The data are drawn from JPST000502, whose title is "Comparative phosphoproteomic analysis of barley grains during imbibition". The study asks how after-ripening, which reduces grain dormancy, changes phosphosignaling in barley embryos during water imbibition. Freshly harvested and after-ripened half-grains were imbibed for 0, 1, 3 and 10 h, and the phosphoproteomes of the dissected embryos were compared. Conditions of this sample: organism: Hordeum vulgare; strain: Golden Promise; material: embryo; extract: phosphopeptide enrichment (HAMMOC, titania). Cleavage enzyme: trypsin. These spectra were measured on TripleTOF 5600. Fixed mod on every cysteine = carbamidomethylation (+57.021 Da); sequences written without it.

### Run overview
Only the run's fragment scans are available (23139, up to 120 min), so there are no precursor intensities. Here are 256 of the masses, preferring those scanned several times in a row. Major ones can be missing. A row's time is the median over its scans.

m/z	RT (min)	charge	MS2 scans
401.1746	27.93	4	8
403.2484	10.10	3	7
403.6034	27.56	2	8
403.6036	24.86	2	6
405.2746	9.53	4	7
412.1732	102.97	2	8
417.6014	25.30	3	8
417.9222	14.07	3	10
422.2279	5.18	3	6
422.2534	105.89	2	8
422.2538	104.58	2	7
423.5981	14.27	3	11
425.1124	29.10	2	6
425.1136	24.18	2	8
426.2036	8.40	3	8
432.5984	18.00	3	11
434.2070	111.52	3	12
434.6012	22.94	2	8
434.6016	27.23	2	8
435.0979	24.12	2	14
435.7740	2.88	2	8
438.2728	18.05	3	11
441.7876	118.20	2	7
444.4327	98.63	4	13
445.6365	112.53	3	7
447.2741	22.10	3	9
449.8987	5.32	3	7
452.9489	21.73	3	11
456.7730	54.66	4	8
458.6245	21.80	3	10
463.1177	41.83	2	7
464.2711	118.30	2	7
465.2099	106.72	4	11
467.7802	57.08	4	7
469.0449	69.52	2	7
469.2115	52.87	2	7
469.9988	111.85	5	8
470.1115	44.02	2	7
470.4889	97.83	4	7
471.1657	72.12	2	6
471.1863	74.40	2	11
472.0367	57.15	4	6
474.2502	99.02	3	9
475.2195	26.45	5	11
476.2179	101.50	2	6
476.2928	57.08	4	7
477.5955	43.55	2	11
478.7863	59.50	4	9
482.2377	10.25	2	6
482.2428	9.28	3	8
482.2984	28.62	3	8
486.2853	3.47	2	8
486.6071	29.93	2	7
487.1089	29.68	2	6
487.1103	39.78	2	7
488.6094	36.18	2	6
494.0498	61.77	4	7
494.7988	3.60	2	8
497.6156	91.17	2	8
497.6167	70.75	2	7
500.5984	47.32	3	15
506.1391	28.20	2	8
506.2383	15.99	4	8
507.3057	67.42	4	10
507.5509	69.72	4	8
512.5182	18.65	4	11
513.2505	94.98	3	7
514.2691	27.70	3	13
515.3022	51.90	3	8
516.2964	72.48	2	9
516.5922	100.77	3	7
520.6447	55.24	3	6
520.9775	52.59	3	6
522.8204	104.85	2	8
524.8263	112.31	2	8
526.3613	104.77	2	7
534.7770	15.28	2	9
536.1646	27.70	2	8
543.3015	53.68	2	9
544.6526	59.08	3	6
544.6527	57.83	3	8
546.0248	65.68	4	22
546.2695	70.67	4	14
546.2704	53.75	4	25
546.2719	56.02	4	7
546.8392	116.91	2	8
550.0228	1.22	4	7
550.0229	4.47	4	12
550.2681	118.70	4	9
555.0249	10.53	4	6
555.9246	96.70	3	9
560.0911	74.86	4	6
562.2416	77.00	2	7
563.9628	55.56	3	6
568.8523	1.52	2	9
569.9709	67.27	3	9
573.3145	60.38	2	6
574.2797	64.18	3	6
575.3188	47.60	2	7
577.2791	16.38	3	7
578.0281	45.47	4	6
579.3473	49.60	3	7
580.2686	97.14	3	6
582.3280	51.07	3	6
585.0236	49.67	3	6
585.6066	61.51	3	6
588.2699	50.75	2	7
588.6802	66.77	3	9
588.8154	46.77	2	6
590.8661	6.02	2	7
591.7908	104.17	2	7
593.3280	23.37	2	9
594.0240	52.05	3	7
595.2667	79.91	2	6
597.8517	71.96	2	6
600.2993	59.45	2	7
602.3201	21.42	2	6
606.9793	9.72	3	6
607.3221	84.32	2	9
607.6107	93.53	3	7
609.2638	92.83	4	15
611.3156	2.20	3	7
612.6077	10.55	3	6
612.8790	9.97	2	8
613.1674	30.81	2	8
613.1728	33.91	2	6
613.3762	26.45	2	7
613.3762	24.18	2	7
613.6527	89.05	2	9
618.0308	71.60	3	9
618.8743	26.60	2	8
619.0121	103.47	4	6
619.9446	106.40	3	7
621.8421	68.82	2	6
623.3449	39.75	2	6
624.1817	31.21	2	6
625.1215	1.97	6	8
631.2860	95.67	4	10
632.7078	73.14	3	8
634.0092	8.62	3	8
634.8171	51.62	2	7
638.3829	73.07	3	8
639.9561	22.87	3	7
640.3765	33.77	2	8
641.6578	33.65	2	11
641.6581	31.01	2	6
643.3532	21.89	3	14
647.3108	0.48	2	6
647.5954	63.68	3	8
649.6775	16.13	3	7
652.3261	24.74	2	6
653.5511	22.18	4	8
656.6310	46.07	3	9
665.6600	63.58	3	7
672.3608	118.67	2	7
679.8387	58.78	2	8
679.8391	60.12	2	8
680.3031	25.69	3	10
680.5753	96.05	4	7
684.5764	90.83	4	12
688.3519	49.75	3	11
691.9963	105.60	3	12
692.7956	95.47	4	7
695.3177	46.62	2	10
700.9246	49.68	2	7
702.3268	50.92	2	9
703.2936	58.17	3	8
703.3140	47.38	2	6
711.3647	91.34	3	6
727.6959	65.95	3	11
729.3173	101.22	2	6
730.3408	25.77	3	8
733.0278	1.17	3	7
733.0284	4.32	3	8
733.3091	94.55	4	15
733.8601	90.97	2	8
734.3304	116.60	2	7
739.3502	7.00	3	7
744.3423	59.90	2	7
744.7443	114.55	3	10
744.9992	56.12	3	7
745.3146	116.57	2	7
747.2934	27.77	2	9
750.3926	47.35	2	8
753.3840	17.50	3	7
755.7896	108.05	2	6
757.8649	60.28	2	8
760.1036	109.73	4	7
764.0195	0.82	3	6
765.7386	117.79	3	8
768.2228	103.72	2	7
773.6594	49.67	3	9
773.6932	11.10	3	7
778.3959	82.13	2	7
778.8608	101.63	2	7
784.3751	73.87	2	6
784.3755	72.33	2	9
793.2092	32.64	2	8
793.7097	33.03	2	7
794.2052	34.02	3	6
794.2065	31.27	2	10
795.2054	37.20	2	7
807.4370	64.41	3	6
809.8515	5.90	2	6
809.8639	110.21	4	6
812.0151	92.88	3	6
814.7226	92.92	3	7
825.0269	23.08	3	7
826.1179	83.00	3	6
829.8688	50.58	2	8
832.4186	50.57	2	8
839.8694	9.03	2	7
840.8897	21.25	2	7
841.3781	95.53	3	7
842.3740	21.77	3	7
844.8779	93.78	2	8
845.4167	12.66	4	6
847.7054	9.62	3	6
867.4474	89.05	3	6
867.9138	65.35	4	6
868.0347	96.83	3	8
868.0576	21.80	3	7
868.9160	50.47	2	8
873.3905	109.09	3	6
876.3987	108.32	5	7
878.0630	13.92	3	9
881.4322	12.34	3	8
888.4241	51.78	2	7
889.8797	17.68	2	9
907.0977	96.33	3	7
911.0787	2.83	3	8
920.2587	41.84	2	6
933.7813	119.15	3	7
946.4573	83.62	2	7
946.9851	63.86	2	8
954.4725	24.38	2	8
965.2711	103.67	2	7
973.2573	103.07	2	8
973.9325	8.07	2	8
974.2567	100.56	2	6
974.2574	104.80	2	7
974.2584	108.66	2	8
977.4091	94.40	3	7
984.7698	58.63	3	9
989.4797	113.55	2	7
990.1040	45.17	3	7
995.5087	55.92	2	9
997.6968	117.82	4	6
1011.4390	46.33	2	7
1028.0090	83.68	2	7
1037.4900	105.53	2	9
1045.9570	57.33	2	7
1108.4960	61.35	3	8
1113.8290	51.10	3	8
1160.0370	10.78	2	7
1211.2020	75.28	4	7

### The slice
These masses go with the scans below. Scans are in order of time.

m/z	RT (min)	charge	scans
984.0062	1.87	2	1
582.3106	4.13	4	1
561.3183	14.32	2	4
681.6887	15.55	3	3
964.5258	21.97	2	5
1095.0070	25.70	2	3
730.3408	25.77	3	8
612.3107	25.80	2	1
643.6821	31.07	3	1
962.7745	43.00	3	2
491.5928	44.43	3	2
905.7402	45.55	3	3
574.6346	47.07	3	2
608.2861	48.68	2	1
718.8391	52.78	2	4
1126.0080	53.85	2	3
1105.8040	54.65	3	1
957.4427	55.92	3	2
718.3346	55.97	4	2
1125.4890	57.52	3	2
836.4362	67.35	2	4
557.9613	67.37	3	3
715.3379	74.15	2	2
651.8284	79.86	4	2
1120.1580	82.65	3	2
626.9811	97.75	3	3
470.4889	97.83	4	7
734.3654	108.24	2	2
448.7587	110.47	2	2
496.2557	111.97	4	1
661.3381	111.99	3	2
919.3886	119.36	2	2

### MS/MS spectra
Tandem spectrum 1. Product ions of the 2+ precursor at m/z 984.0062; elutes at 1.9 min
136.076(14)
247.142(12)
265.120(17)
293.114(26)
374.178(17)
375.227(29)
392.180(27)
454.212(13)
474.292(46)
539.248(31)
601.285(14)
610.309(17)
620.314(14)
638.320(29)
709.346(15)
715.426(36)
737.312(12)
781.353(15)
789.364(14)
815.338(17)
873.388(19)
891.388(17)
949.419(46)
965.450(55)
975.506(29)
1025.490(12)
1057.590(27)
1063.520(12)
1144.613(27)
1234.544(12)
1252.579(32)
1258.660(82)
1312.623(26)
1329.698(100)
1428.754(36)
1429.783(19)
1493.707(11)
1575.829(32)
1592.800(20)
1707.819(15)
Assignment: EYVFVANSDNLGAIVDIK (99%)
Matched peaks: 1329.698 (y_13); 1258.660 (y_12); 474.292 (y_4); 1428.754 (y_14); 715.426 (y_7); 1252.579 (b_11); 1575.829 (y_15); 539.248 (b_4); 638.320 (b_5); 975.506 (parent-NH3 2+); 375.227 (y_3); 392.180 (b_3); 1057.590 (y_10); 1144.613 (y_11); 293.114 (b_2); 1592.800 (b_15); 265.120 (a_2); 374.178 (b_3-H2O); 709.346 (b_6); 1707.819 (b_16); 136.076 (imm Y); 620.314 (b_5-H2O); 247.142 (int VF); 1493.707 (b_14)

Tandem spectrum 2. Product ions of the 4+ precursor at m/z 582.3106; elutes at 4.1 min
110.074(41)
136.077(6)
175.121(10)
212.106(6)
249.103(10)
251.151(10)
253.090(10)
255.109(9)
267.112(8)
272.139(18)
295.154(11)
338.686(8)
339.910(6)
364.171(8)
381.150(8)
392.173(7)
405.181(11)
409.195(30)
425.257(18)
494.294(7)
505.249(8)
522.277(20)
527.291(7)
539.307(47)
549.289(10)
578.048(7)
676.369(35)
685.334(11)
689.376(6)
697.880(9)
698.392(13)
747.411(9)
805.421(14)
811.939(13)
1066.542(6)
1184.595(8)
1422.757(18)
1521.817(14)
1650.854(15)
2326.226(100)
Assignment: RDHLYLEREPLVEHNIHR (99%)
Matched peaks: 2326.226 (parent); 539.307 (y_4); 110.074 (imm H); 676.369 (y_5); 409.195 (b_3); 522.277 (b_4); 425.257 (y_3); 1422.757 (b_11); 272.139 (b_2); 1650.854 (b_13); 805.421 (y_6); 1521.817 (b_12); 295.154 (y_2-NH3); 685.334 (b_5); 251.151 (int HL); 175.121 (y_1); 549.289 (y_9-NH3 2+); 255.109 (b_2-NH3); 338.686 (y_5 2+); 381.150 (int EHN); 505.249 (b_4-NH3); 392.173 (b_3-NH3); 578.048 (parent-NH3 4+); 1066.542 (b_8-NH3); 136.077 (imm Y)

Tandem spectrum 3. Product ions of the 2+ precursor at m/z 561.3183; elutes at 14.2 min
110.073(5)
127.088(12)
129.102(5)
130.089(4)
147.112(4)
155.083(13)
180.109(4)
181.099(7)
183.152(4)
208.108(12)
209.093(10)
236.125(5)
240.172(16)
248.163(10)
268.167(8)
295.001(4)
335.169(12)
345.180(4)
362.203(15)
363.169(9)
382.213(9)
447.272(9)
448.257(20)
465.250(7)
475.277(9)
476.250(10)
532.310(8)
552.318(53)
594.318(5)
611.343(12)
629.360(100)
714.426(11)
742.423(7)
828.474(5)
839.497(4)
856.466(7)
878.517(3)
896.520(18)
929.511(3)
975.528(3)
Assignment: QPGPLPGLNTK (99%)
Matched peaks: 629.360 (y_6); 552.318 (parent-H2O 2+); 896.520 (y_9); 362.203 (y_3); 155.083 (int PG); 127.088 (int PG-CO); 611.343 (y_6-H2O); 208.108 (b_2-H2O); 476.250 (b_5-NH3); 248.163 (y_2); 209.093 (b_2-NH3); 363.169 (b_4-NH3); 532.310 (y_5); 268.167 (int GPL); 856.466 (b_9-H2O); 742.423 (b_8-H2O); 129.102 (y_1-H2O); 345.180 (y_3-NH3); 839.497 (y_8); 147.112 (y_1); 878.517 (y_9-H2O); 975.528 (b_10)

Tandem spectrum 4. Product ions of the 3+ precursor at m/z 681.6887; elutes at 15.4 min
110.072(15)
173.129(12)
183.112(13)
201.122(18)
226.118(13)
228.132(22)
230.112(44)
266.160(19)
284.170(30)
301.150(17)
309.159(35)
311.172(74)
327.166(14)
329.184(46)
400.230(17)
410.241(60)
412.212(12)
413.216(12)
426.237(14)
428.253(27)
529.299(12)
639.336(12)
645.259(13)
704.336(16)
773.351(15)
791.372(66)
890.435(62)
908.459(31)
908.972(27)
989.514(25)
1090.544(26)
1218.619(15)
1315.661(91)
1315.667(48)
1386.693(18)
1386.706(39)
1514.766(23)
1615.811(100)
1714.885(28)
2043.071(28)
Assignment: GAVTVTQAPGATVVSYQEHK (99%)
Matched peaks: 1615.811 (y_15); 1315.661 (y_12); 311.172 (b_4-H2O); 791.372 (y_6); 890.435 (y_7); 410.241 (b_5-H2O); 329.184 (b_4); 230.112 (int TQ); 1386.706 (y_13); 908.459 (y_17 2+); 284.170 (y_2); 1714.885 (y_16); 428.253 (b_5); 1090.544 (y_9); 989.514 (y_8); 1514.766 (y_14); 228.132 (b_3); 266.160 (y_2-H2O); 201.122 (int VT); 301.150 (int TQA); 704.336 (y_5); 1218.619 (y_11); 773.351 (y_6-H2O); 110.072 (imm H); 327.166 (int PGAT); 426.237 (int PGATV); 183.112 (int VT-H2O); 226.118 (int APG); 639.336 (b_7-H2O); 413.216 (y_3); 173.129 (int VT-CO); 529.299 (b_6)

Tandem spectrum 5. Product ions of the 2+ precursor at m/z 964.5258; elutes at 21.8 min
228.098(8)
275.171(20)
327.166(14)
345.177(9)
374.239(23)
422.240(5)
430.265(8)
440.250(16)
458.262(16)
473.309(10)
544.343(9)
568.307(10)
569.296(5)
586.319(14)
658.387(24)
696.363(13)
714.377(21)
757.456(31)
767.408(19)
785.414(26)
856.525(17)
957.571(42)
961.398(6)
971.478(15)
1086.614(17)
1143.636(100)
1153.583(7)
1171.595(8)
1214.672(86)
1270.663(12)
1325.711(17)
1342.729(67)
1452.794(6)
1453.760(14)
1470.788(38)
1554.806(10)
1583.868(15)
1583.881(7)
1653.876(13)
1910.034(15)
Assignment: TGSVLQQAGETVVNAVVGAK (99%)
Matched peaks: 1143.636 (y_12); 1214.672 (y_13); 1342.729 (y_14); 957.571 (y_10); 1470.788 (y_15); 757.456 (y_8); 785.414 (b_8); 658.387 (y_7); 374.239 (y_4); 714.377 (b_7); 275.171 (y_3); 767.408 (b_8-H2O); 856.525 (y_9); 1325.711 (y_14-NH3); 1086.614 (y_11); 458.262 (b_5); 440.250 (b_5-H2O); 971.478 (b_10); 1453.760 (y_15-NH3); 327.166 (b_4-H2O); 586.319 (b_6); 1653.876 (b_17); 696.363 (b_7-H2O); 1270.663 (b_13); 473.309 (y_5); 568.307 (b_6-H2O); 1554.806 (b_16); 345.177 (b_4); 544.343 (y_6); 1171.595 (b_12); 430.265 (a_5); 228.098 (b_3-H2O); 1583.881 (y_16); 1153.583 (b_12-H2O); 569.296 (b_6-NH3)

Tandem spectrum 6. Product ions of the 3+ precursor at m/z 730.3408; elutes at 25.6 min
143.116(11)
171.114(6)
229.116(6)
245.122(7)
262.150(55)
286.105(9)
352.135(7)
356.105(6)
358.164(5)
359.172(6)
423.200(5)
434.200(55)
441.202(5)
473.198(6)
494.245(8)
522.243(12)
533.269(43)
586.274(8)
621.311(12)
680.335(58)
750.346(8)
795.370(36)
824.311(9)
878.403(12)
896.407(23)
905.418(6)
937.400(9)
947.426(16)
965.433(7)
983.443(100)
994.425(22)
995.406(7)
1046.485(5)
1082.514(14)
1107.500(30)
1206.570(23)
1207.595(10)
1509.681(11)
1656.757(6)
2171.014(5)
Assignment: GIMGYVEEDLVSTDFVGDSR (99%)
Matched peaks: 983.443 (y_9); 680.335 (y_6); 434.200 (y_4); 262.150 (y_2); 533.269 (y_5); 795.370 (y_7); 1107.500 (b_10); 896.407 (y_8); 1206.570 (b_11); 994.425 (b_9); 1082.514 (y_10); 621.311 (b_6); 522.243 (b_5); 878.403 (y_8-H2O); 1509.681 (b_14); 143.116 (a_2); 494.245 (a_5); 750.346 (b_7); 352.135 (int MGY); 245.122 (y_2-NH3); 965.433 (y_9-H2O); 1656.757 (b_15); 171.114 (b_2); 359.172 (b_4); 358.164 (int VEE)

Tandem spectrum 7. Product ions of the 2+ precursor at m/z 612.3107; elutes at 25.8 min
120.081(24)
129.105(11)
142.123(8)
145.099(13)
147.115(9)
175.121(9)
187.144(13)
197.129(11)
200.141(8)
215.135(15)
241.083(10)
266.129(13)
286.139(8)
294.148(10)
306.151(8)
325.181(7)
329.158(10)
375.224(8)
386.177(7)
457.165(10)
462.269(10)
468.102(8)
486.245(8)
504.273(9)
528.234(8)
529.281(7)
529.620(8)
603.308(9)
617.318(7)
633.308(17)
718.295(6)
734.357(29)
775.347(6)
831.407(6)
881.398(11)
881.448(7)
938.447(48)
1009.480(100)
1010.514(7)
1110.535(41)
Assignment: ITAGFTEEDLK (99%)
Matched peaks: 1009.480 (y_9); 938.447 (y_8); 1110.535 (y_10); 734.357 (y_6); 120.081 (imm F); 633.308 (y_5); 215.135 (b_2); 187.144 (a_2); 197.129 (b_2-H2O); 504.273 (y_4); 603.308 (parent-H2O 2+); 147.115 (y_1); 375.224 (y_3)

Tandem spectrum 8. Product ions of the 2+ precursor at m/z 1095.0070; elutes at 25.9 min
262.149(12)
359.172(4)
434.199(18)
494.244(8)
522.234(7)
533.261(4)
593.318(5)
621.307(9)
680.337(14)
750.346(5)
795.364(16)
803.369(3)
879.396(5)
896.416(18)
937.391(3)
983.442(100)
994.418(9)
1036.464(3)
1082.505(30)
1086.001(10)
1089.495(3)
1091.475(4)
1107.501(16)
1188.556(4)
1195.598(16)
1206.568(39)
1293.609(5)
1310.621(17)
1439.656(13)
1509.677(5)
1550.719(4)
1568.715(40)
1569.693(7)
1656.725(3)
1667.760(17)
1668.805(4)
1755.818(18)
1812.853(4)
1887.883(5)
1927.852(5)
Same neutral mass as scan 6, at another charge and at about the same time. The peaks in common include scan 6's y_2, y_4, y_5, y_6, y_7, y_8, y_9 and y_10.
Assignment: GIMGYVEEDLVSTDFVGDSR (99%)
Matched peaks: 983.442 (y_9); 1568.715 (y_14); 1206.568 (b_11); 1082.505 (y_10); 434.199 (y_4); 1755.818 (b_16); 896.416 (y_8); 1667.760 (y_15); 1310.621 (y_12); 795.364 (y_7); 1195.598 (y_11); 1107.501 (b_10); 680.337 (y_6); 1439.656 (y_13); 262.149 (y_2); 1086.001 (parent-H2O 2+); 621.307 (b_6); 994.418 (b_9); 494.244 (a_5); 522.234 (b_5); 1509.677 (b_14); 1887.883 (y_17); 1927.852 (b_18); 1293.609 (b_12); 879.396 (b_8); 750.346 (b_7); 1550.719 (y_14-H2O); 533.261 (y_5); 1188.556 (b_11-H2O); 1812.853 (b_17); 359.172 (b_4); 1656.725 (b_15); 1089.495 (b_10-H2O)

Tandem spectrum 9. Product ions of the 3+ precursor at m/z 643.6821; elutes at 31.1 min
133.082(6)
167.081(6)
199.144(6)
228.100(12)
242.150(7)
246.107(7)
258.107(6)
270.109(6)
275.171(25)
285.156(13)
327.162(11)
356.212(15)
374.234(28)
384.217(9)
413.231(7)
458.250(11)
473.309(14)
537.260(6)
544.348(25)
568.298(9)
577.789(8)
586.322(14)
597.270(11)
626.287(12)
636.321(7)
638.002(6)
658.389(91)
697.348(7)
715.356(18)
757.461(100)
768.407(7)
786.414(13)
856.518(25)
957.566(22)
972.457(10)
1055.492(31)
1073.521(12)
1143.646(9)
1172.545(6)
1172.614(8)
Relative to scan 5, the neutral mass is about 0.99 Da heavier. Recurring here: scan 5's y_4, y_5, y_6, y_7, y_8, y_9, y_10 and y_12. Moved by the same mass: that scan's b_7 to 715.356, b_8 to 786.414, b_10 to 972.457.
Assignment: TGSVLQQ(+0.98)AGETVVNAVVGAK (85%); or TGSVLQ(+0.98)QAGETVVNAVVGAK (10%)
The fragments leave the site open.
Matched peaks (top candidate): 757.461 (y_8); 658.389 (y_7); 1055.492 (b_11-H2O); 374.234 (y_4); 544.348 (y_6); 856.518 (y_9); 275.171 (y_3); 957.566 (y_10); 715.356 (b_7); 586.322 (b_6); 473.309 (y_5); 285.156 (int VNA); 786.414 (b_8); 228.100 (b_3-H2O); 1073.521 (b_11); 327.162 (b_4-H2O); 972.457 (b_10); 1143.646 (y_12); 568.298 (b_6-H2O); 246.107 (b_3); 697.348 (b_7-H2O); 242.150 (int LQ); 638.002 (parent-NH3 3+); 258.107 (int QQ(+0.98)); 199.144 (int VV)

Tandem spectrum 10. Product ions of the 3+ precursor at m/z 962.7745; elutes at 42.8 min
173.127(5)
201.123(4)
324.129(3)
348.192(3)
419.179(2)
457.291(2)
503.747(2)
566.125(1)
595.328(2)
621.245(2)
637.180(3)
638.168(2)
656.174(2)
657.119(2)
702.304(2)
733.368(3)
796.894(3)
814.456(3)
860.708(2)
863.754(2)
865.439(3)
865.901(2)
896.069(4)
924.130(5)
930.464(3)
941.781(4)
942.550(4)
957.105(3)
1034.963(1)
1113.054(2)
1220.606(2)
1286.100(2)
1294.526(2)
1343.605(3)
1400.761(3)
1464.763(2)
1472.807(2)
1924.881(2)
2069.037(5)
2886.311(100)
Assignment: TVFSESS(+79.97)PELHGAPM(+15.99)YDSERIPAAAK (60%); or TVFSES(+79.97)SPELHGAPM(+15.99)YDSERIPAAAK (20%); or TVFS(+79.97)ESSPELHGAPM(+15.99)YDSERIPAAAK (10%)
The fragments leave the site open.
Matched peaks (top candidate): 2886.311 (parent); 2069.037 (y_19); 173.127 (a_2); 201.123 (b_2); 896.069 (y_24 3+); 942.550 (y_9); 1343.605 (y_24 2+); 348.192 (b_3); 957.105 (parent-NH3 3+); 796.894 (y_15 2+); 1113.054 (y_21-H3PO4 2+); 1220.606 (y_11); 1286.100 (b_24-H3PO4 2+); 1294.526 (b_11)

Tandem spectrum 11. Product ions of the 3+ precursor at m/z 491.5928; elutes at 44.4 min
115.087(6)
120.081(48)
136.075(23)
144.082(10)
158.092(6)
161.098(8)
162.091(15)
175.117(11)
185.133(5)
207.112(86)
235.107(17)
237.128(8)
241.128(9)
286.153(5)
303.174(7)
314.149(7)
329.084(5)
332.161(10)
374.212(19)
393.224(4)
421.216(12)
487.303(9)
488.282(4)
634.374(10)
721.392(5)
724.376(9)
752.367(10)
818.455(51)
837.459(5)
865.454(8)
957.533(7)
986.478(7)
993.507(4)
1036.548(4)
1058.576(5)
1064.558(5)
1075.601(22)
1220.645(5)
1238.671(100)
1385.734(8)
Assignment: SFYTRPSFLAGAR (99%)
Matched peaks: 1238.671 (y_11); 207.112 (a_2); 818.455 (y_8); 120.081 (imm F); 136.075 (imm Y); 1075.601 (y_10); 374.212 (y_4); 235.107 (b_2); 421.216 (int YTR); 175.117 (y_1); 752.367 (b_6); 332.161 (int PSF); 634.374 (y_6); 724.376 (a_6); 487.303 (y_5); 1385.734 (y_12); 303.174 (y_3); 957.533 (y_9-NH3); 314.149 (int PSF-H2O); 986.478 (b_8); 158.092 (y_1-NH3); 1220.645 (y_11-H2O); 286.153 (y_3-NH3); 721.392 (y_7); 1058.576 (y_10-NH3)

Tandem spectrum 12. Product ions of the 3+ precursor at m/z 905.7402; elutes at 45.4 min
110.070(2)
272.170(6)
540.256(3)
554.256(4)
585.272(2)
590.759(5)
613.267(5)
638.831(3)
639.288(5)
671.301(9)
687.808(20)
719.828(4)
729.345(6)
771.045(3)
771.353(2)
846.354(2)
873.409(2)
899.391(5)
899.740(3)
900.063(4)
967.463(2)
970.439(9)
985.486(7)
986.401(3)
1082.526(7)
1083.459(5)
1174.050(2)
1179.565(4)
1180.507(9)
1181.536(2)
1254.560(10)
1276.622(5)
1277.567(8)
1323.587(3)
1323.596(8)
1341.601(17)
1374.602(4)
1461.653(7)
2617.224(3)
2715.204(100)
Assignment: FNDHVSAQAHFSPPPPPSEFSS(+79.97)PR (75%); or FNDHVSAQAHFSPPPPPSEFS(+79.97)SPR (15%); or FNDHVSAQAHFSPPPPPS(+79.97)EFSSPR (10%)
The fragments leave the site open.
Matched peaks (top candidate): 2715.204 (parent); 687.808 (y_12 2+); 1341.601 (b_12); 1254.560 (b_11); 1180.507 (y_10); 671.301 (b_12 2+); 970.439 (b_9); 1277.567 (y_11); 1082.526 (y_10-H3PO4); 985.486 (y_9-H3PO4); 1461.653 (y_13); 272.170 (y_2); 1083.459 (y_9); 899.391 (b_8); 613.267 (b_5); 1276.622 (y_12-H3PO4); 639.288 (y_11 2+); 590.759 (y_10 2+); 554.256 (b_10 2+); 900.063 (parent-NH3 3+); 1374.602 (y_12); 1179.565 (y_11-H3PO4); 719.828 (b_13 2+); 638.831 (y_12-H3PO4 2+); 986.401 (y_8); 1323.587 (b_12-H2O); 899.740 (parent-H2O 3+); 110.070 (imm H); 771.353 (b_7)

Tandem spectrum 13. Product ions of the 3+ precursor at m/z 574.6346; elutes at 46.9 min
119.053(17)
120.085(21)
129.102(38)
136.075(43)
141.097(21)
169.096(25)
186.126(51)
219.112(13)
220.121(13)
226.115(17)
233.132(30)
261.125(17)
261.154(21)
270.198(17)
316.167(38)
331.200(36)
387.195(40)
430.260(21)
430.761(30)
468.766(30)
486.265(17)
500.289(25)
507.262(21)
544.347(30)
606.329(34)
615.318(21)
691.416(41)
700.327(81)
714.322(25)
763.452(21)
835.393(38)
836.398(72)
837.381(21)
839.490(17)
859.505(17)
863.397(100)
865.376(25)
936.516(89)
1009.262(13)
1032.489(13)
Assignment: IRDEEGYPAFALVNK (45%); or IRDEEGYPAFAIVNK (45%)
These differ only by I and L, which have the same mass.
Matched peaks (top candidate): 863.397 (b_7); 700.327 (b_6); 136.075 (imm Y); 691.416 (y_6); 129.102 (y_1-H2O); 316.167 (int PAF); 835.393 (a_7); 544.347 (y_5); 500.289 (int PAFAL); 261.154 (y_2); 430.260 (y_8 2+); 859.505 (y_8); 270.198 (b_2)

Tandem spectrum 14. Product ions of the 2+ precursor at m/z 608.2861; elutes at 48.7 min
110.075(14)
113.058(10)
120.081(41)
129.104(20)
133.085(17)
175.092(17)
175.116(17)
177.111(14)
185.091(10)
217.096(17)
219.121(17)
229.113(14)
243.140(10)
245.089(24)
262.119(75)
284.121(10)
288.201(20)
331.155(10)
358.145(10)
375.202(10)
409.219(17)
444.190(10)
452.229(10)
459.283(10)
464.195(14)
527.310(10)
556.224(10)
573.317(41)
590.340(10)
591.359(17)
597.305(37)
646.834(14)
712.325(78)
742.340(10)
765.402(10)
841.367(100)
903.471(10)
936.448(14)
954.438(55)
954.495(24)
Assignment: FNLEDTSSFR (99%)
Matched peaks: 841.367 (y_7); 712.325 (y_6); 262.119 (b_2); 120.081 (imm F); 245.089 (b_2-NH3); 409.219 (y_3); 175.116 (y_1); 936.448 (y_8-H2O); 375.202 (b_3)

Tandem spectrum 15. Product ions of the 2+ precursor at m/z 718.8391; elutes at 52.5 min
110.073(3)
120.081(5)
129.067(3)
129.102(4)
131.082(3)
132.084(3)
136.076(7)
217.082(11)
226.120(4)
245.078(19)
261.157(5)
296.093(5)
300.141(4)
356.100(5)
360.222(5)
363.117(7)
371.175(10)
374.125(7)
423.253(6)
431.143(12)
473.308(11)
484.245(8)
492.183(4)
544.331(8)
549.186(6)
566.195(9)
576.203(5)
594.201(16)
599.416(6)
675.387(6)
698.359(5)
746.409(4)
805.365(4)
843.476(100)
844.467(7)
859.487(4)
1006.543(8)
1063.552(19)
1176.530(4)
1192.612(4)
Assignment: DEEGYPAMALVNK (99%)
Matched peaks: 843.476 (y_8); 245.078 (b_2); 1063.552 (y_10); 594.201 (b_5); 431.143 (b_4); 473.308 (y_4); 217.082 (a_2); 371.175 (int PAMA); 1006.543 (y_9); 374.125 (b_3); 136.076 (imm Y); 675.387 (y_6); 576.203 (b_5-H2O); 360.222 (y_3); 261.157 (y_2); 129.102 (y_1-H2O); 300.141 (int PAM); 1176.530 (b_11); 1192.612 (y_11)

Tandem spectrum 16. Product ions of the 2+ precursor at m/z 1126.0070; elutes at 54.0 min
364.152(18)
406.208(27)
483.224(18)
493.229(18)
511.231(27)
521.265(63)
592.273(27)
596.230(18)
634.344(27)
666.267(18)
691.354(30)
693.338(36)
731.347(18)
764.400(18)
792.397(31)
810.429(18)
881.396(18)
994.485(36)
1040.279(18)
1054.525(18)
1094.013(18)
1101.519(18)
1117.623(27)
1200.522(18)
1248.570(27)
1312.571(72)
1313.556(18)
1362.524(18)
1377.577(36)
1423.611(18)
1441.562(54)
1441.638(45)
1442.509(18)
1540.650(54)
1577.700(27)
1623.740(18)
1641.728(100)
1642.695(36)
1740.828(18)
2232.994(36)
Assignment: EAYFVTVEGM(+15.99)GGDSTGLDTSAK (99%)
Matched peaks: 1641.728 (y_17); 1312.571 (y_14); 521.265 (y_5); 1540.650 (y_16); 1441.638 (y_15); 693.338 (b_6-H2O); 994.485 (y_10); 792.397 (y_8); 691.354 (y_7); 592.273 (b_5-H2O); 634.344 (y_6); 1248.570 (y_14-CH4SO); 364.152 (b_3); 1094.013 (parent-CH4SO 2+); 1200.522 (b_11); 1423.611 (y_15-H2O); 1623.740 (y_17-H2O); 1740.828 (y_18)

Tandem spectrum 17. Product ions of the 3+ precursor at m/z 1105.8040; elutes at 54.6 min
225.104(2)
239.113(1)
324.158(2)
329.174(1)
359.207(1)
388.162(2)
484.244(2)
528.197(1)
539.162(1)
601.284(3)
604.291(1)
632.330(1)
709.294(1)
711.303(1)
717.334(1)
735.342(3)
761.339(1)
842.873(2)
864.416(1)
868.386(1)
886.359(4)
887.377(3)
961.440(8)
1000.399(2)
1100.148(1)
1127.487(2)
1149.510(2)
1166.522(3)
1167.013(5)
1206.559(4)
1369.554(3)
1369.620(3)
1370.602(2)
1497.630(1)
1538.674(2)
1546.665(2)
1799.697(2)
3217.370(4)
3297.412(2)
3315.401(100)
Assignment: SHYGGVSES(+79.97)PPSNSIGYFYGSTPENHSSYK (65%); or SHYGGVS(+79.97)ESPPSNSIGYFYGSTPENHSSYK (20%)
The fragments leave the site open.
Matched peaks (top candidate): 3315.401 (parent); 961.440 (y_8); 1206.559 (y_11); 886.359 (b_9-H3PO4); 1369.620 (y_12); 601.284 (b_6); 1166.522 (y_21 2+); 735.342 (y_6); 1799.697 (b_17); 1149.510 (y_10); 388.162 (b_3); 484.244 (y_4); 1538.674 (b_16-H3PO4); 1100.148 (parent-NH3 3+); 717.334 (y_6-H2O)

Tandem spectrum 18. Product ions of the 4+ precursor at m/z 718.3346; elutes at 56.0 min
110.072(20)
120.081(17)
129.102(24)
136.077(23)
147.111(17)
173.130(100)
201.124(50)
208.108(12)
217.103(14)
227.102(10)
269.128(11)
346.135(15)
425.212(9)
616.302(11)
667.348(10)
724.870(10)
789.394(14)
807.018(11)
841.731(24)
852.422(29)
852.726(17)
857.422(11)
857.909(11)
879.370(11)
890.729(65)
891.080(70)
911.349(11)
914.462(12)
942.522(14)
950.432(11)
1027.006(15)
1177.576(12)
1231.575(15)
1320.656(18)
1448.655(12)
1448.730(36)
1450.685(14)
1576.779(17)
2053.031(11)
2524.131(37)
Assignment: TVFSESS(+79.97)PELHGAPMYDSERIPAAAK (50%); or TVFS(+79.97)ESSPELHGAPMYDSERIPAAAK (25%); or TVFSES(+79.97)SPELHGAPMYDSERIPAAAK (15%)
The fragments leave the site open.
Matched peaks (top candidate): 173.130 (a_2); 890.729 (y_24 3+); 201.124 (b_2); 1448.730 (y_13); 129.102 (y_1-H2O); 136.077 (imm Y); 110.072 (imm H); 120.081 (imm F); 147.111 (y_1); 1576.779 (y_15); 1027.006 (y_19 2+); 942.522 (y_9); 857.422 (y_16 2+); 2053.031 (y_19); 227.102 (int PE); 724.870 (y_13 2+)

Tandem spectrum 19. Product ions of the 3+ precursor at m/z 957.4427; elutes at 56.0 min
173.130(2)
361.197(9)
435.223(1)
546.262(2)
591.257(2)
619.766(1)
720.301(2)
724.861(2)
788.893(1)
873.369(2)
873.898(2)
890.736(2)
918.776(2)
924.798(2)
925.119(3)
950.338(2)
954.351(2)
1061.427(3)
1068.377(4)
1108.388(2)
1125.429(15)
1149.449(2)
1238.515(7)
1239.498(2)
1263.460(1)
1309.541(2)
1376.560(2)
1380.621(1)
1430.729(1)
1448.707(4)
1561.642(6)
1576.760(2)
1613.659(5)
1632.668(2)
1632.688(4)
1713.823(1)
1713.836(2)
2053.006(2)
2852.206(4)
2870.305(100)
Assignment: TVFSESS(+79.97)PELHGAPMYDSERIPAAAK (40%); or TVFSES(+79.97)SPELHGAPMYDSERIPAAAK (15%)
The fragments leave the site open.
Matched peaks (top candidate): 2870.305 (parent); 1448.707 (y_13); 2053.006 (y_19); 890.736 (y_24 3+); 173.130 (a_2); 1632.668 (b_15-H2O); 1713.836 (y_16); 546.262 (b_5-H2O); 1576.760 (y_15); 724.861 (y_13 2+); 788.893 (y_15 2+); 435.223 (b_4)

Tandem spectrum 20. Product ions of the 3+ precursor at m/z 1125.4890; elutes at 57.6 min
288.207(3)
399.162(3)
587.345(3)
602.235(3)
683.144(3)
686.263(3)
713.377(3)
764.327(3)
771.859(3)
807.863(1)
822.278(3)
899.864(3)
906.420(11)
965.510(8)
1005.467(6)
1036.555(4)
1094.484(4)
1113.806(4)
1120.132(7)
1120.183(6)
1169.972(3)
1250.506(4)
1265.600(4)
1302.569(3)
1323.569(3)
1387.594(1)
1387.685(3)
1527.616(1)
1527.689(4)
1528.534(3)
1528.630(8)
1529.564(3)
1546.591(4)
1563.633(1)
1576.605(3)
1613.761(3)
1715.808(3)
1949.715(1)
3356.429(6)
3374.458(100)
Assignment: QGTEADTATHVSS(+79.97)PTPTSNM(+15.99)DNAGSYAEAVLR (65%); or QGTEADTATHVS(+79.97)SPTPTSNM(+15.99)DNAGSYAEAVLR (20%)
The fragments leave the site open.
Matched peaks (top candidate): 3374.458 (parent); 906.420 (y_17 2+); 965.510 (y_9); 1005.467 (y_19 2+); 1036.555 (y_10); 1265.600 (y_12); 1546.591 (b_15-NH3); 1094.484 (b_11-NH3); 288.207 (y_2); 587.345 (y_5); 602.235 (b_6); 686.263 (b_7-NH3); 1169.972 (b_22 2+); 1563.633 (b_15)

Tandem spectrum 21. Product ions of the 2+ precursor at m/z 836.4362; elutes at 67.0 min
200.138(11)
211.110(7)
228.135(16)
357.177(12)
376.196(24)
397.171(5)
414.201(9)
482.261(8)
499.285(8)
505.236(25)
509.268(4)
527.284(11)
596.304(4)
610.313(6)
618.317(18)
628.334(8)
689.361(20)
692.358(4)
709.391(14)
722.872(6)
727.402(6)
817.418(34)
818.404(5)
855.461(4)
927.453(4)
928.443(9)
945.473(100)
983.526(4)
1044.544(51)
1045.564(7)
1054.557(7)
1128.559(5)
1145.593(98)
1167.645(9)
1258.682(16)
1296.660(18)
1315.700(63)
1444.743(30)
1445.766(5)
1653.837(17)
Assignment: NLEGLTVQQALESNR (99%)
Matched peaks: 945.473 (y_8); 1145.593 (y_10); 1315.700 (y_12); 1044.544 (y_9); 817.418 (y_7); 1444.743 (y_13); 505.236 (y_4); 376.196 (y_3); 689.361 (y_6); 618.317 (y_5); 228.135 (b_2); 1258.682 (y_11); 709.391 (b_7-H2O); 357.177 (b_3); 200.138 (a_2); 527.284 (b_5); 414.201 (b_4); 1167.645 (b_11); 928.443 (y_8-NH3); 499.285 (a_5); 628.334 (b_6); 1054.557 (b_10); 211.110 (b_2-NH3); 610.313 (b_6-H2O); 727.402 (b_7); 722.872 (y_13 2+); 1128.559 (y_10-NH3); 397.171 (b_4-NH3); 983.526 (b_9); 855.461 (b_8); 509.268 (b_5-H2O)

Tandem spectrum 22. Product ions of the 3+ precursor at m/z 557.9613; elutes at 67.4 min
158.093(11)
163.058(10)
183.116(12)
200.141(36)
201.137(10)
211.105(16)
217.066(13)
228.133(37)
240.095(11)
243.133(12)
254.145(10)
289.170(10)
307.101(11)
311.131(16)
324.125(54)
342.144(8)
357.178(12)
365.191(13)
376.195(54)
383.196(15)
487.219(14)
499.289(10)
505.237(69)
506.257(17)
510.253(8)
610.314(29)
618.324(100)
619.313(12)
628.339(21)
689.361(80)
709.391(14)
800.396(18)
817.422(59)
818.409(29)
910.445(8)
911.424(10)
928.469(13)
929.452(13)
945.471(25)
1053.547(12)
Same neutral mass as scan 21, in a different charge state and at about the same time. The peaks in common include that scan's b_3, b_6, y_3, y_4, y_5, y_6, y_7 and y_8.
Assignment: NLEGLTVQQALESNR (99%)
Matched peaks: 618.324 (y_5); 689.361 (y_6); 505.237 (y_4); 817.422 (y_7); 376.195 (y_3); 228.133 (b_2); 200.141 (a_2); 610.314 (b_6-H2O); 945.471 (y_8); 628.339 (b_6); 800.396 (y_7-NH3); 211.105 (b_2-NH3); 709.391 (b_7-H2O); 243.133 (int LE); 357.178 (b_3); 158.093 (y_1-NH3); 510.253 (b_5-NH3)

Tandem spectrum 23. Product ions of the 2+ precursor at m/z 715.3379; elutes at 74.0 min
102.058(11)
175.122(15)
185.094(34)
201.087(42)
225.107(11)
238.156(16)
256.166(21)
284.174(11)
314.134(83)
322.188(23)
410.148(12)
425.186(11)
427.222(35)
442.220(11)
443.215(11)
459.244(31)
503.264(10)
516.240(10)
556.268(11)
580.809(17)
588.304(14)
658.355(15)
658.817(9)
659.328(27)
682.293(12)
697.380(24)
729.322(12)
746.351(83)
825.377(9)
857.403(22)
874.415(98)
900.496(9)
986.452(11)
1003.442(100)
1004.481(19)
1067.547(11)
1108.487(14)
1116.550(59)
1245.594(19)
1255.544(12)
Assignment: (+42.01)-AAELEQSAEHFR (99%)
Matched peaks: 1003.442 (y_8); 874.415 (y_7); 746.351 (y_6); 314.134 (b_3); 1116.550 (y_9); 201.087 (int AE); 427.222 (b_4); 185.094 (b_2); 459.244 (y_3); 659.328 (y_5); 322.188 (y_2); 857.403 (y_7-NH3); 1245.594 (y_10); 175.122 (y_1); 1108.487 (b_10); 729.322 (y_6-NH3); 1255.544 (b_11); 442.220 (y_3-NH3); 443.215 (int AELE); 556.268 (b_5); 986.452 (y_8-NH3); 658.817 (y_11 2+); 825.377 (b_8-NH3)

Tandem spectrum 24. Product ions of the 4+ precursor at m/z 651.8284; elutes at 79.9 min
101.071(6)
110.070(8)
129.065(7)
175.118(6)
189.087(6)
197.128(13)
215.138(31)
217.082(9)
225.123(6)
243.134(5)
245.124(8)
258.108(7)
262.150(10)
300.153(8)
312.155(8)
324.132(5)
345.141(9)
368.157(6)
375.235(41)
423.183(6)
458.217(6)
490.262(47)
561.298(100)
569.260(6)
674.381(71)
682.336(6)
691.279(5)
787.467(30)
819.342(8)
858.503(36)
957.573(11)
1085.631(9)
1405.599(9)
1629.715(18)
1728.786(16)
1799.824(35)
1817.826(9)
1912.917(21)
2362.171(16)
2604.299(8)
Assignment: EISEQLEGHETHEQVAILADLSR (99%)
Matched peaks: 561.298 (y_5); 674.381 (y_6); 490.262 (y_4); 375.235 (y_3); 858.503 (y_8); 1799.824 (b_16-H2O); 215.138 (a_2); 787.467 (y_7); 1912.917 (b_17-H2O); 1629.715 (b_14-H2O); 1728.786 (b_15-H2O); 2362.171 (y_21); 957.573 (y_9); 262.150 (y_2); 1817.826 (b_16); 345.141 (int SEQ); 217.082 (int SE); 1085.631 (y_10); 110.070 (imm H); 300.153 (int LEG); 2604.299 (parent); 245.124 (y_2-NH3); 312.155 (b_3-H2O); 258.108 (int EQ); 101.071 (imm Q); 189.087 (int SE-CO); 569.260 (b_5-H2O); 175.118 (y_1); 682.336 (b_6-H2O); 368.157 (int HET); 225.123 (b_2-H2O); 324.132 (int EGH); 243.134 (b_2)

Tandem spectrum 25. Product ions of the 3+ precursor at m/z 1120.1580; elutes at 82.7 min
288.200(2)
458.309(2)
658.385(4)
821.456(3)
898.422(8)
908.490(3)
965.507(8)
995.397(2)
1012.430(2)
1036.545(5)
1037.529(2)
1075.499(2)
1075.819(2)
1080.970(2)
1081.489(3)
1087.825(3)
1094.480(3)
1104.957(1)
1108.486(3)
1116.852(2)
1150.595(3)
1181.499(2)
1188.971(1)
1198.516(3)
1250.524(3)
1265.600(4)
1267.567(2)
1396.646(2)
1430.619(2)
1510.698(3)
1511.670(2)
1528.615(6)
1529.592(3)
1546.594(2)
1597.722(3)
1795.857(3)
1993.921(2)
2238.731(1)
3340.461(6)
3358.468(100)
Assignment: QGTEADTATHVSS(+79.97)PTPTSNMDNAGSYAEAVLR (95%)
Matched peaks: 3358.468 (parent); 898.422 (y_17 2+); 965.507 (y_9); 1036.545 (y_10); 1265.600 (y_12); 658.385 (y_6); 1150.595 (y_11); 1094.480 (b_11-NH3); 1597.722 (y_15); 1795.857 (y_17); 821.456 (y_7); 1198.516 (b_12); 908.490 (y_8); 1510.698 (y_14); 1181.499 (b_12-NH3); 1080.970 (y_20 2+); 1267.567 (b_13-H3PO4); 1993.921 (y_19); 458.309 (y_4); 1546.594 (b_15-NH3); 288.200 (y_2); 1396.646 (y_13); 995.397 (b_10-NH3); 1075.499 (y_21-H3PO4 2+); 1012.430 (b_10); 1104.957 (b_21 2+); 1188.971 (b_23-NH3 2+)

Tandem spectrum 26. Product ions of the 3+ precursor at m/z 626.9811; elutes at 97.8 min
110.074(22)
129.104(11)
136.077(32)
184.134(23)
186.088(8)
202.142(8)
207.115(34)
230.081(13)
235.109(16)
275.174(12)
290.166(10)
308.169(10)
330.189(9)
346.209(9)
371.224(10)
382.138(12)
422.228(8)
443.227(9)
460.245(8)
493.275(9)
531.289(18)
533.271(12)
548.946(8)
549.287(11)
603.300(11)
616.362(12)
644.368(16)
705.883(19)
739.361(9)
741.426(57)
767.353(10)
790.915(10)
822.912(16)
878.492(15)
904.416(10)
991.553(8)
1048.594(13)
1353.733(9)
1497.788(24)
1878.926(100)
Assignment: AYM(+15.99)SGPAHGIHPLANAAGK (99%)
Matched peaks: 1878.926 (parent); 741.426 (y_8); 207.115 (a_2); 136.077 (imm Y); 1497.788 (y_16); 705.883 (y_15 2+); 531.289 (y_6); 822.912 (y_17 2+); 235.109 (b_2); 644.368 (y_7); 878.492 (y_9); 1048.594 (y_11); 382.138 (b_3); 275.174 (y_3); 129.104 (y_1-H2O); 603.300 (y_18 3+); 308.169 (int HGI); 790.915 (y_17-CH4SO 2+); 767.353 (b_15 2+); 1353.733 (y_14); 346.209 (y_4); 443.227 (y_5-NH3); 548.946 (y_17 3+); 991.553 (y_10); 186.088 (int AN); 460.245 (y_5)

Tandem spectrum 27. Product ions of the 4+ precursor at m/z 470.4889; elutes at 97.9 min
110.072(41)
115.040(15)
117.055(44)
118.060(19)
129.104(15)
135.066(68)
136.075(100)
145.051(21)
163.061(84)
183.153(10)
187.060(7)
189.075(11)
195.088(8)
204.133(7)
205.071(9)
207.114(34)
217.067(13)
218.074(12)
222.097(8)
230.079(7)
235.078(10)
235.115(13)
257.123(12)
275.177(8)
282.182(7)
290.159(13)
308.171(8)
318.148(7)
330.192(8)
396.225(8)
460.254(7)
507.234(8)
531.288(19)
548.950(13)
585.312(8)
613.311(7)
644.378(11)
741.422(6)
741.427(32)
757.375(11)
The same neutral mass as scan 26, in a different charge state and at about the same time. Recurring here: scan 26's y_5, y_6, y_7, y_8 and y_17 3+.
Assignment: AYM(+15.99)SGPAHGIHPLANAAGK (90%)
Matched peaks: 136.075 (imm Y); 110.072 (imm H); 207.114 (a_2); 741.427 (y_8); 531.288 (y_6); 129.104 (y_1-H2O); 548.950 (y_17 3+); 257.123 (int ANA); 644.378 (y_7); 308.171 (int HGI); 396.225 (int PLAN); 282.182 (int PLA); 204.133 (y_2); 460.254 (y_5); 318.148 (b_3-CH4SO)

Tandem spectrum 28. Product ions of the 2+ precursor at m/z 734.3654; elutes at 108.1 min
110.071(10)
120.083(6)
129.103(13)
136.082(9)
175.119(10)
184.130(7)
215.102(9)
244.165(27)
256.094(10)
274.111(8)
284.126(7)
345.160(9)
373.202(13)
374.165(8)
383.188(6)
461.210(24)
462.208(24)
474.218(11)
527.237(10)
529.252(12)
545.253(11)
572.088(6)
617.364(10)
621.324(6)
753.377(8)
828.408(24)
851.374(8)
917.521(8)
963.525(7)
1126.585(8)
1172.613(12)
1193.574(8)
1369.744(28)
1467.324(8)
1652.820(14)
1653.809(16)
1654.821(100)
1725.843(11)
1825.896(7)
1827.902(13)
Assignment: KS(+79.97)PSASAAAPLYPK (85%)
Matched peaks: 244.165 (y_2); 129.103 (y_1-H2O); 1172.613 (y_12); 617.364 (y_5); 917.521 (y_9); 1126.585 (b_12-H3PO4); 851.374 (b_9); 753.377 (b_9-H3PO4); 963.525 (b_11-H3PO4); 621.324 (y_13-H3PO4 2+)
Looks chimeric with: ASDVTAPGGGALAGGSRPVDGGGDR, 3+, precursor 733.03. Ions: 175.119 (y_1); 461.210 (y_5); 474.218 (b_5); 545.253 (b_6); 1652.820 (y_19)

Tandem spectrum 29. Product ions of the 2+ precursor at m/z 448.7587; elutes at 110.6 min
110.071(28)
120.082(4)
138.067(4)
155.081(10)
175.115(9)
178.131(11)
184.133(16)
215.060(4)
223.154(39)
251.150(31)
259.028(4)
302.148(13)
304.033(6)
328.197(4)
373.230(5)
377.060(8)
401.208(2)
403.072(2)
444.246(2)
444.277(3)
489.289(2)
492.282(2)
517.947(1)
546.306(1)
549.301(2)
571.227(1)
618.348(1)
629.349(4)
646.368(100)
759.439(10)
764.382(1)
Assignment: none found

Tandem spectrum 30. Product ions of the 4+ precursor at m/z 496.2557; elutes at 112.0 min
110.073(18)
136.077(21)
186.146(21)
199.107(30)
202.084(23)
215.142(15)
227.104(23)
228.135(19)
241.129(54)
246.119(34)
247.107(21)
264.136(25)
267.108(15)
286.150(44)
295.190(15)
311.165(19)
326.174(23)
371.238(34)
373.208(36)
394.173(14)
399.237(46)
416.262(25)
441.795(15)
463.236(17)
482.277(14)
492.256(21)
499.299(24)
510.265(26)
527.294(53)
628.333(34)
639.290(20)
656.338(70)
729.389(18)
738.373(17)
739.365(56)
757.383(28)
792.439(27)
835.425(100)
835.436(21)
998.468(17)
Assignment: RELQETVQYPVEHPEK (99%)
Matched peaks: 656.338 (b_5); 739.365 (b_6-H2O); 527.294 (b_4); 399.237 (b_3); 286.150 (b_2); 373.208 (y_3); 371.238 (a_3); 199.107 (int PE-CO); 757.383 (b_6); 510.265 (y_4); 499.299 (a_4); 227.104 (int PE); 835.436 (y_7); 136.077 (imm Y); 492.256 (y_4-H2O); 228.135 (int VQ); 110.073 (imm H); 729.389 (a_6); 738.373 (y_6); 267.108 (int EH)

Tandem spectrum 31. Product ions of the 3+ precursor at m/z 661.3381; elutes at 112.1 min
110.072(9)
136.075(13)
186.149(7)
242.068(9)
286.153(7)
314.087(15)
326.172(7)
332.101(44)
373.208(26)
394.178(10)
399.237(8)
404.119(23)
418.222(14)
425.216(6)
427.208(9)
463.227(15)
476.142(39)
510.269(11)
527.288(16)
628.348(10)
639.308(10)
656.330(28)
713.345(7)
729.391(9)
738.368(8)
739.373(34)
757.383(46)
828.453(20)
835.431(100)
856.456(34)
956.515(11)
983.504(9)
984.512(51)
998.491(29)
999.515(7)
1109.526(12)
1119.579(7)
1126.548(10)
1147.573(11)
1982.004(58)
The same neutral mass as scan 30, at another charge and at about the same time. The peaks in common include that scan's b_3, b_4, b_5, b_6, y_3, y_4, y_6 and y_7.
Assignment: RELQETVQYPVEHPEK (99%)
Matched peaks: 835.431 (y_7); 1982.004 (parent); 984.512 (b_8); 757.383 (b_6); 856.456 (b_7); 739.373 (b_6-H2O); 998.491 (y_8); 656.330 (b_5); 373.208 (y_3); 828.453 (a_7); 527.288 (b_4); 463.227 (int PVEH); 418.222 (y_7 2+); 136.075 (imm Y); 1109.526 (y_9-NH3); 510.269 (y_4); 956.515 (a_8); 1147.573 (b_9); 639.308 (y_5); 1126.548 (y_9); 729.391 (a_6); 110.072 (imm H); 399.237 (b_3); 738.368 (y_6); 326.172 (int PVE); 286.153 (b_2); 1119.579 (a_9)

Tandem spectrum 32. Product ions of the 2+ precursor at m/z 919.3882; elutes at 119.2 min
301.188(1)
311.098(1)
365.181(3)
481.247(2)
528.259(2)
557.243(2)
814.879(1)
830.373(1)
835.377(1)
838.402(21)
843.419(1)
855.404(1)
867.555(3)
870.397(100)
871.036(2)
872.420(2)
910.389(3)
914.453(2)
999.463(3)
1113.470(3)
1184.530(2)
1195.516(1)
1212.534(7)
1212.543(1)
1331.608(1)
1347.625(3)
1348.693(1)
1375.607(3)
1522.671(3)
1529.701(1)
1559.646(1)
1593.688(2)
Assignment: (+42.01)-S(+79.97)TAEATREENVYM(+15.99)AK (90%); or (+42.01)-STAEAT(+79.97)REENVYM(+15.99)AK (5%)
The fragments leave the site open.
Matched peaks (top candidate): 870.397 (y_7); 1522.671 (b_13-H3PO4); 910.389 (parent-H2O 2+); 999.463 (y_8); 1375.607 (b_12-H3PO4); 1113.470 (b_10-H3PO4); 365.181 (y_3); 557.243 (b_10-H3PO4 2+); 528.259 (y_4); 1593.688 (b_14-H3PO4); 301.188 (y_3-CH4SO); 814.879 (y_14 2+); 1212.543 (b_11-H3PO4)

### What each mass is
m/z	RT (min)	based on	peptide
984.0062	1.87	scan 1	EYVFVANSDNLGAIVDIK
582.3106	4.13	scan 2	RDHLYLEREPLVEHNIHR
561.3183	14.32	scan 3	QPGPLPGLNTK
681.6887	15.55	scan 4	GAVTVTQAPGATVVSYQEHK
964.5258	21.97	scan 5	TGSVLQQAGETVVNAVVGAK
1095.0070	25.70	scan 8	GIMGYVEEDLVSTDFVGDSR
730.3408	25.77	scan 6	GIMGYVEEDLVSTDFVGDSR
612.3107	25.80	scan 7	ITAGFTEEDLK
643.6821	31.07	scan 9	TGSVLQQ(+0.98)AGETVVNAVVGAK (site uncertain)
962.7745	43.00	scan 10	TVFSESS(+79.97)PELHGAPM(+15.99)YDSERIPAAAK (site uncertain)
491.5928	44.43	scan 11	SFYTRPSFLAGAR
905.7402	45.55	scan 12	FNDHVSAQAHFSPPPPPSEFSS(+79.97)PR (site uncertain)
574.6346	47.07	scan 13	IRDEEGYPAFALVNK (I or L uncertain)
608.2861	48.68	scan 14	FNLEDTSSFR
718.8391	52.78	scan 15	DEEGYPAMALVNK
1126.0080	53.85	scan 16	EAYFVTVEGM(+15.99)GGDSTGLDTSAK
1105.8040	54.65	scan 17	SHYGGVSES(+79.97)PPSNSIGYFYGSTPENHSSYK (site uncertain)
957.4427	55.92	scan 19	TVFSESS(+79.97)PELHGAPMYDSERIPAAAK (only a guess)
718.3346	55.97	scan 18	TVFSESS(+79.97)PELHGAPMYDSERIPAAAK (site uncertain)
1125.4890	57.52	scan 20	QGTEADTATHVSS(+79.97)PTPTSNM(+15.99)DNAGSYAEAVLR (site uncertain)
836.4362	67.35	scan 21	NLEGLTVQQALESNR
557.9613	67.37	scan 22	NLEGLTVQQALESNR
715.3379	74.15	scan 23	(+42.01)-AAELEQSAEHFR
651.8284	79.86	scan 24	EISEQLEGHETHEQVAILADLSR
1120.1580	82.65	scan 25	QGTEADTATHVSS(+79.97)PTPTSNMDNAGSYAEAVLR
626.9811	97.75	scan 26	AYM(+15.99)SGPAHGIHPLANAAGK
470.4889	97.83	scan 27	AYM(+15.99)SGPAHGIHPLANAAGK
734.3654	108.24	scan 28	KS(+79.97)PSASAAAPLYPK
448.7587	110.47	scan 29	unlabelled
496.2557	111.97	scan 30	RELQETVQYPVEHPEK
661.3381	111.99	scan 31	RELQETVQYPVEHPEK
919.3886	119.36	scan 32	(+42.01)-S(+79.97)TAEATREENVYM(+15.99)AK (site uncertain)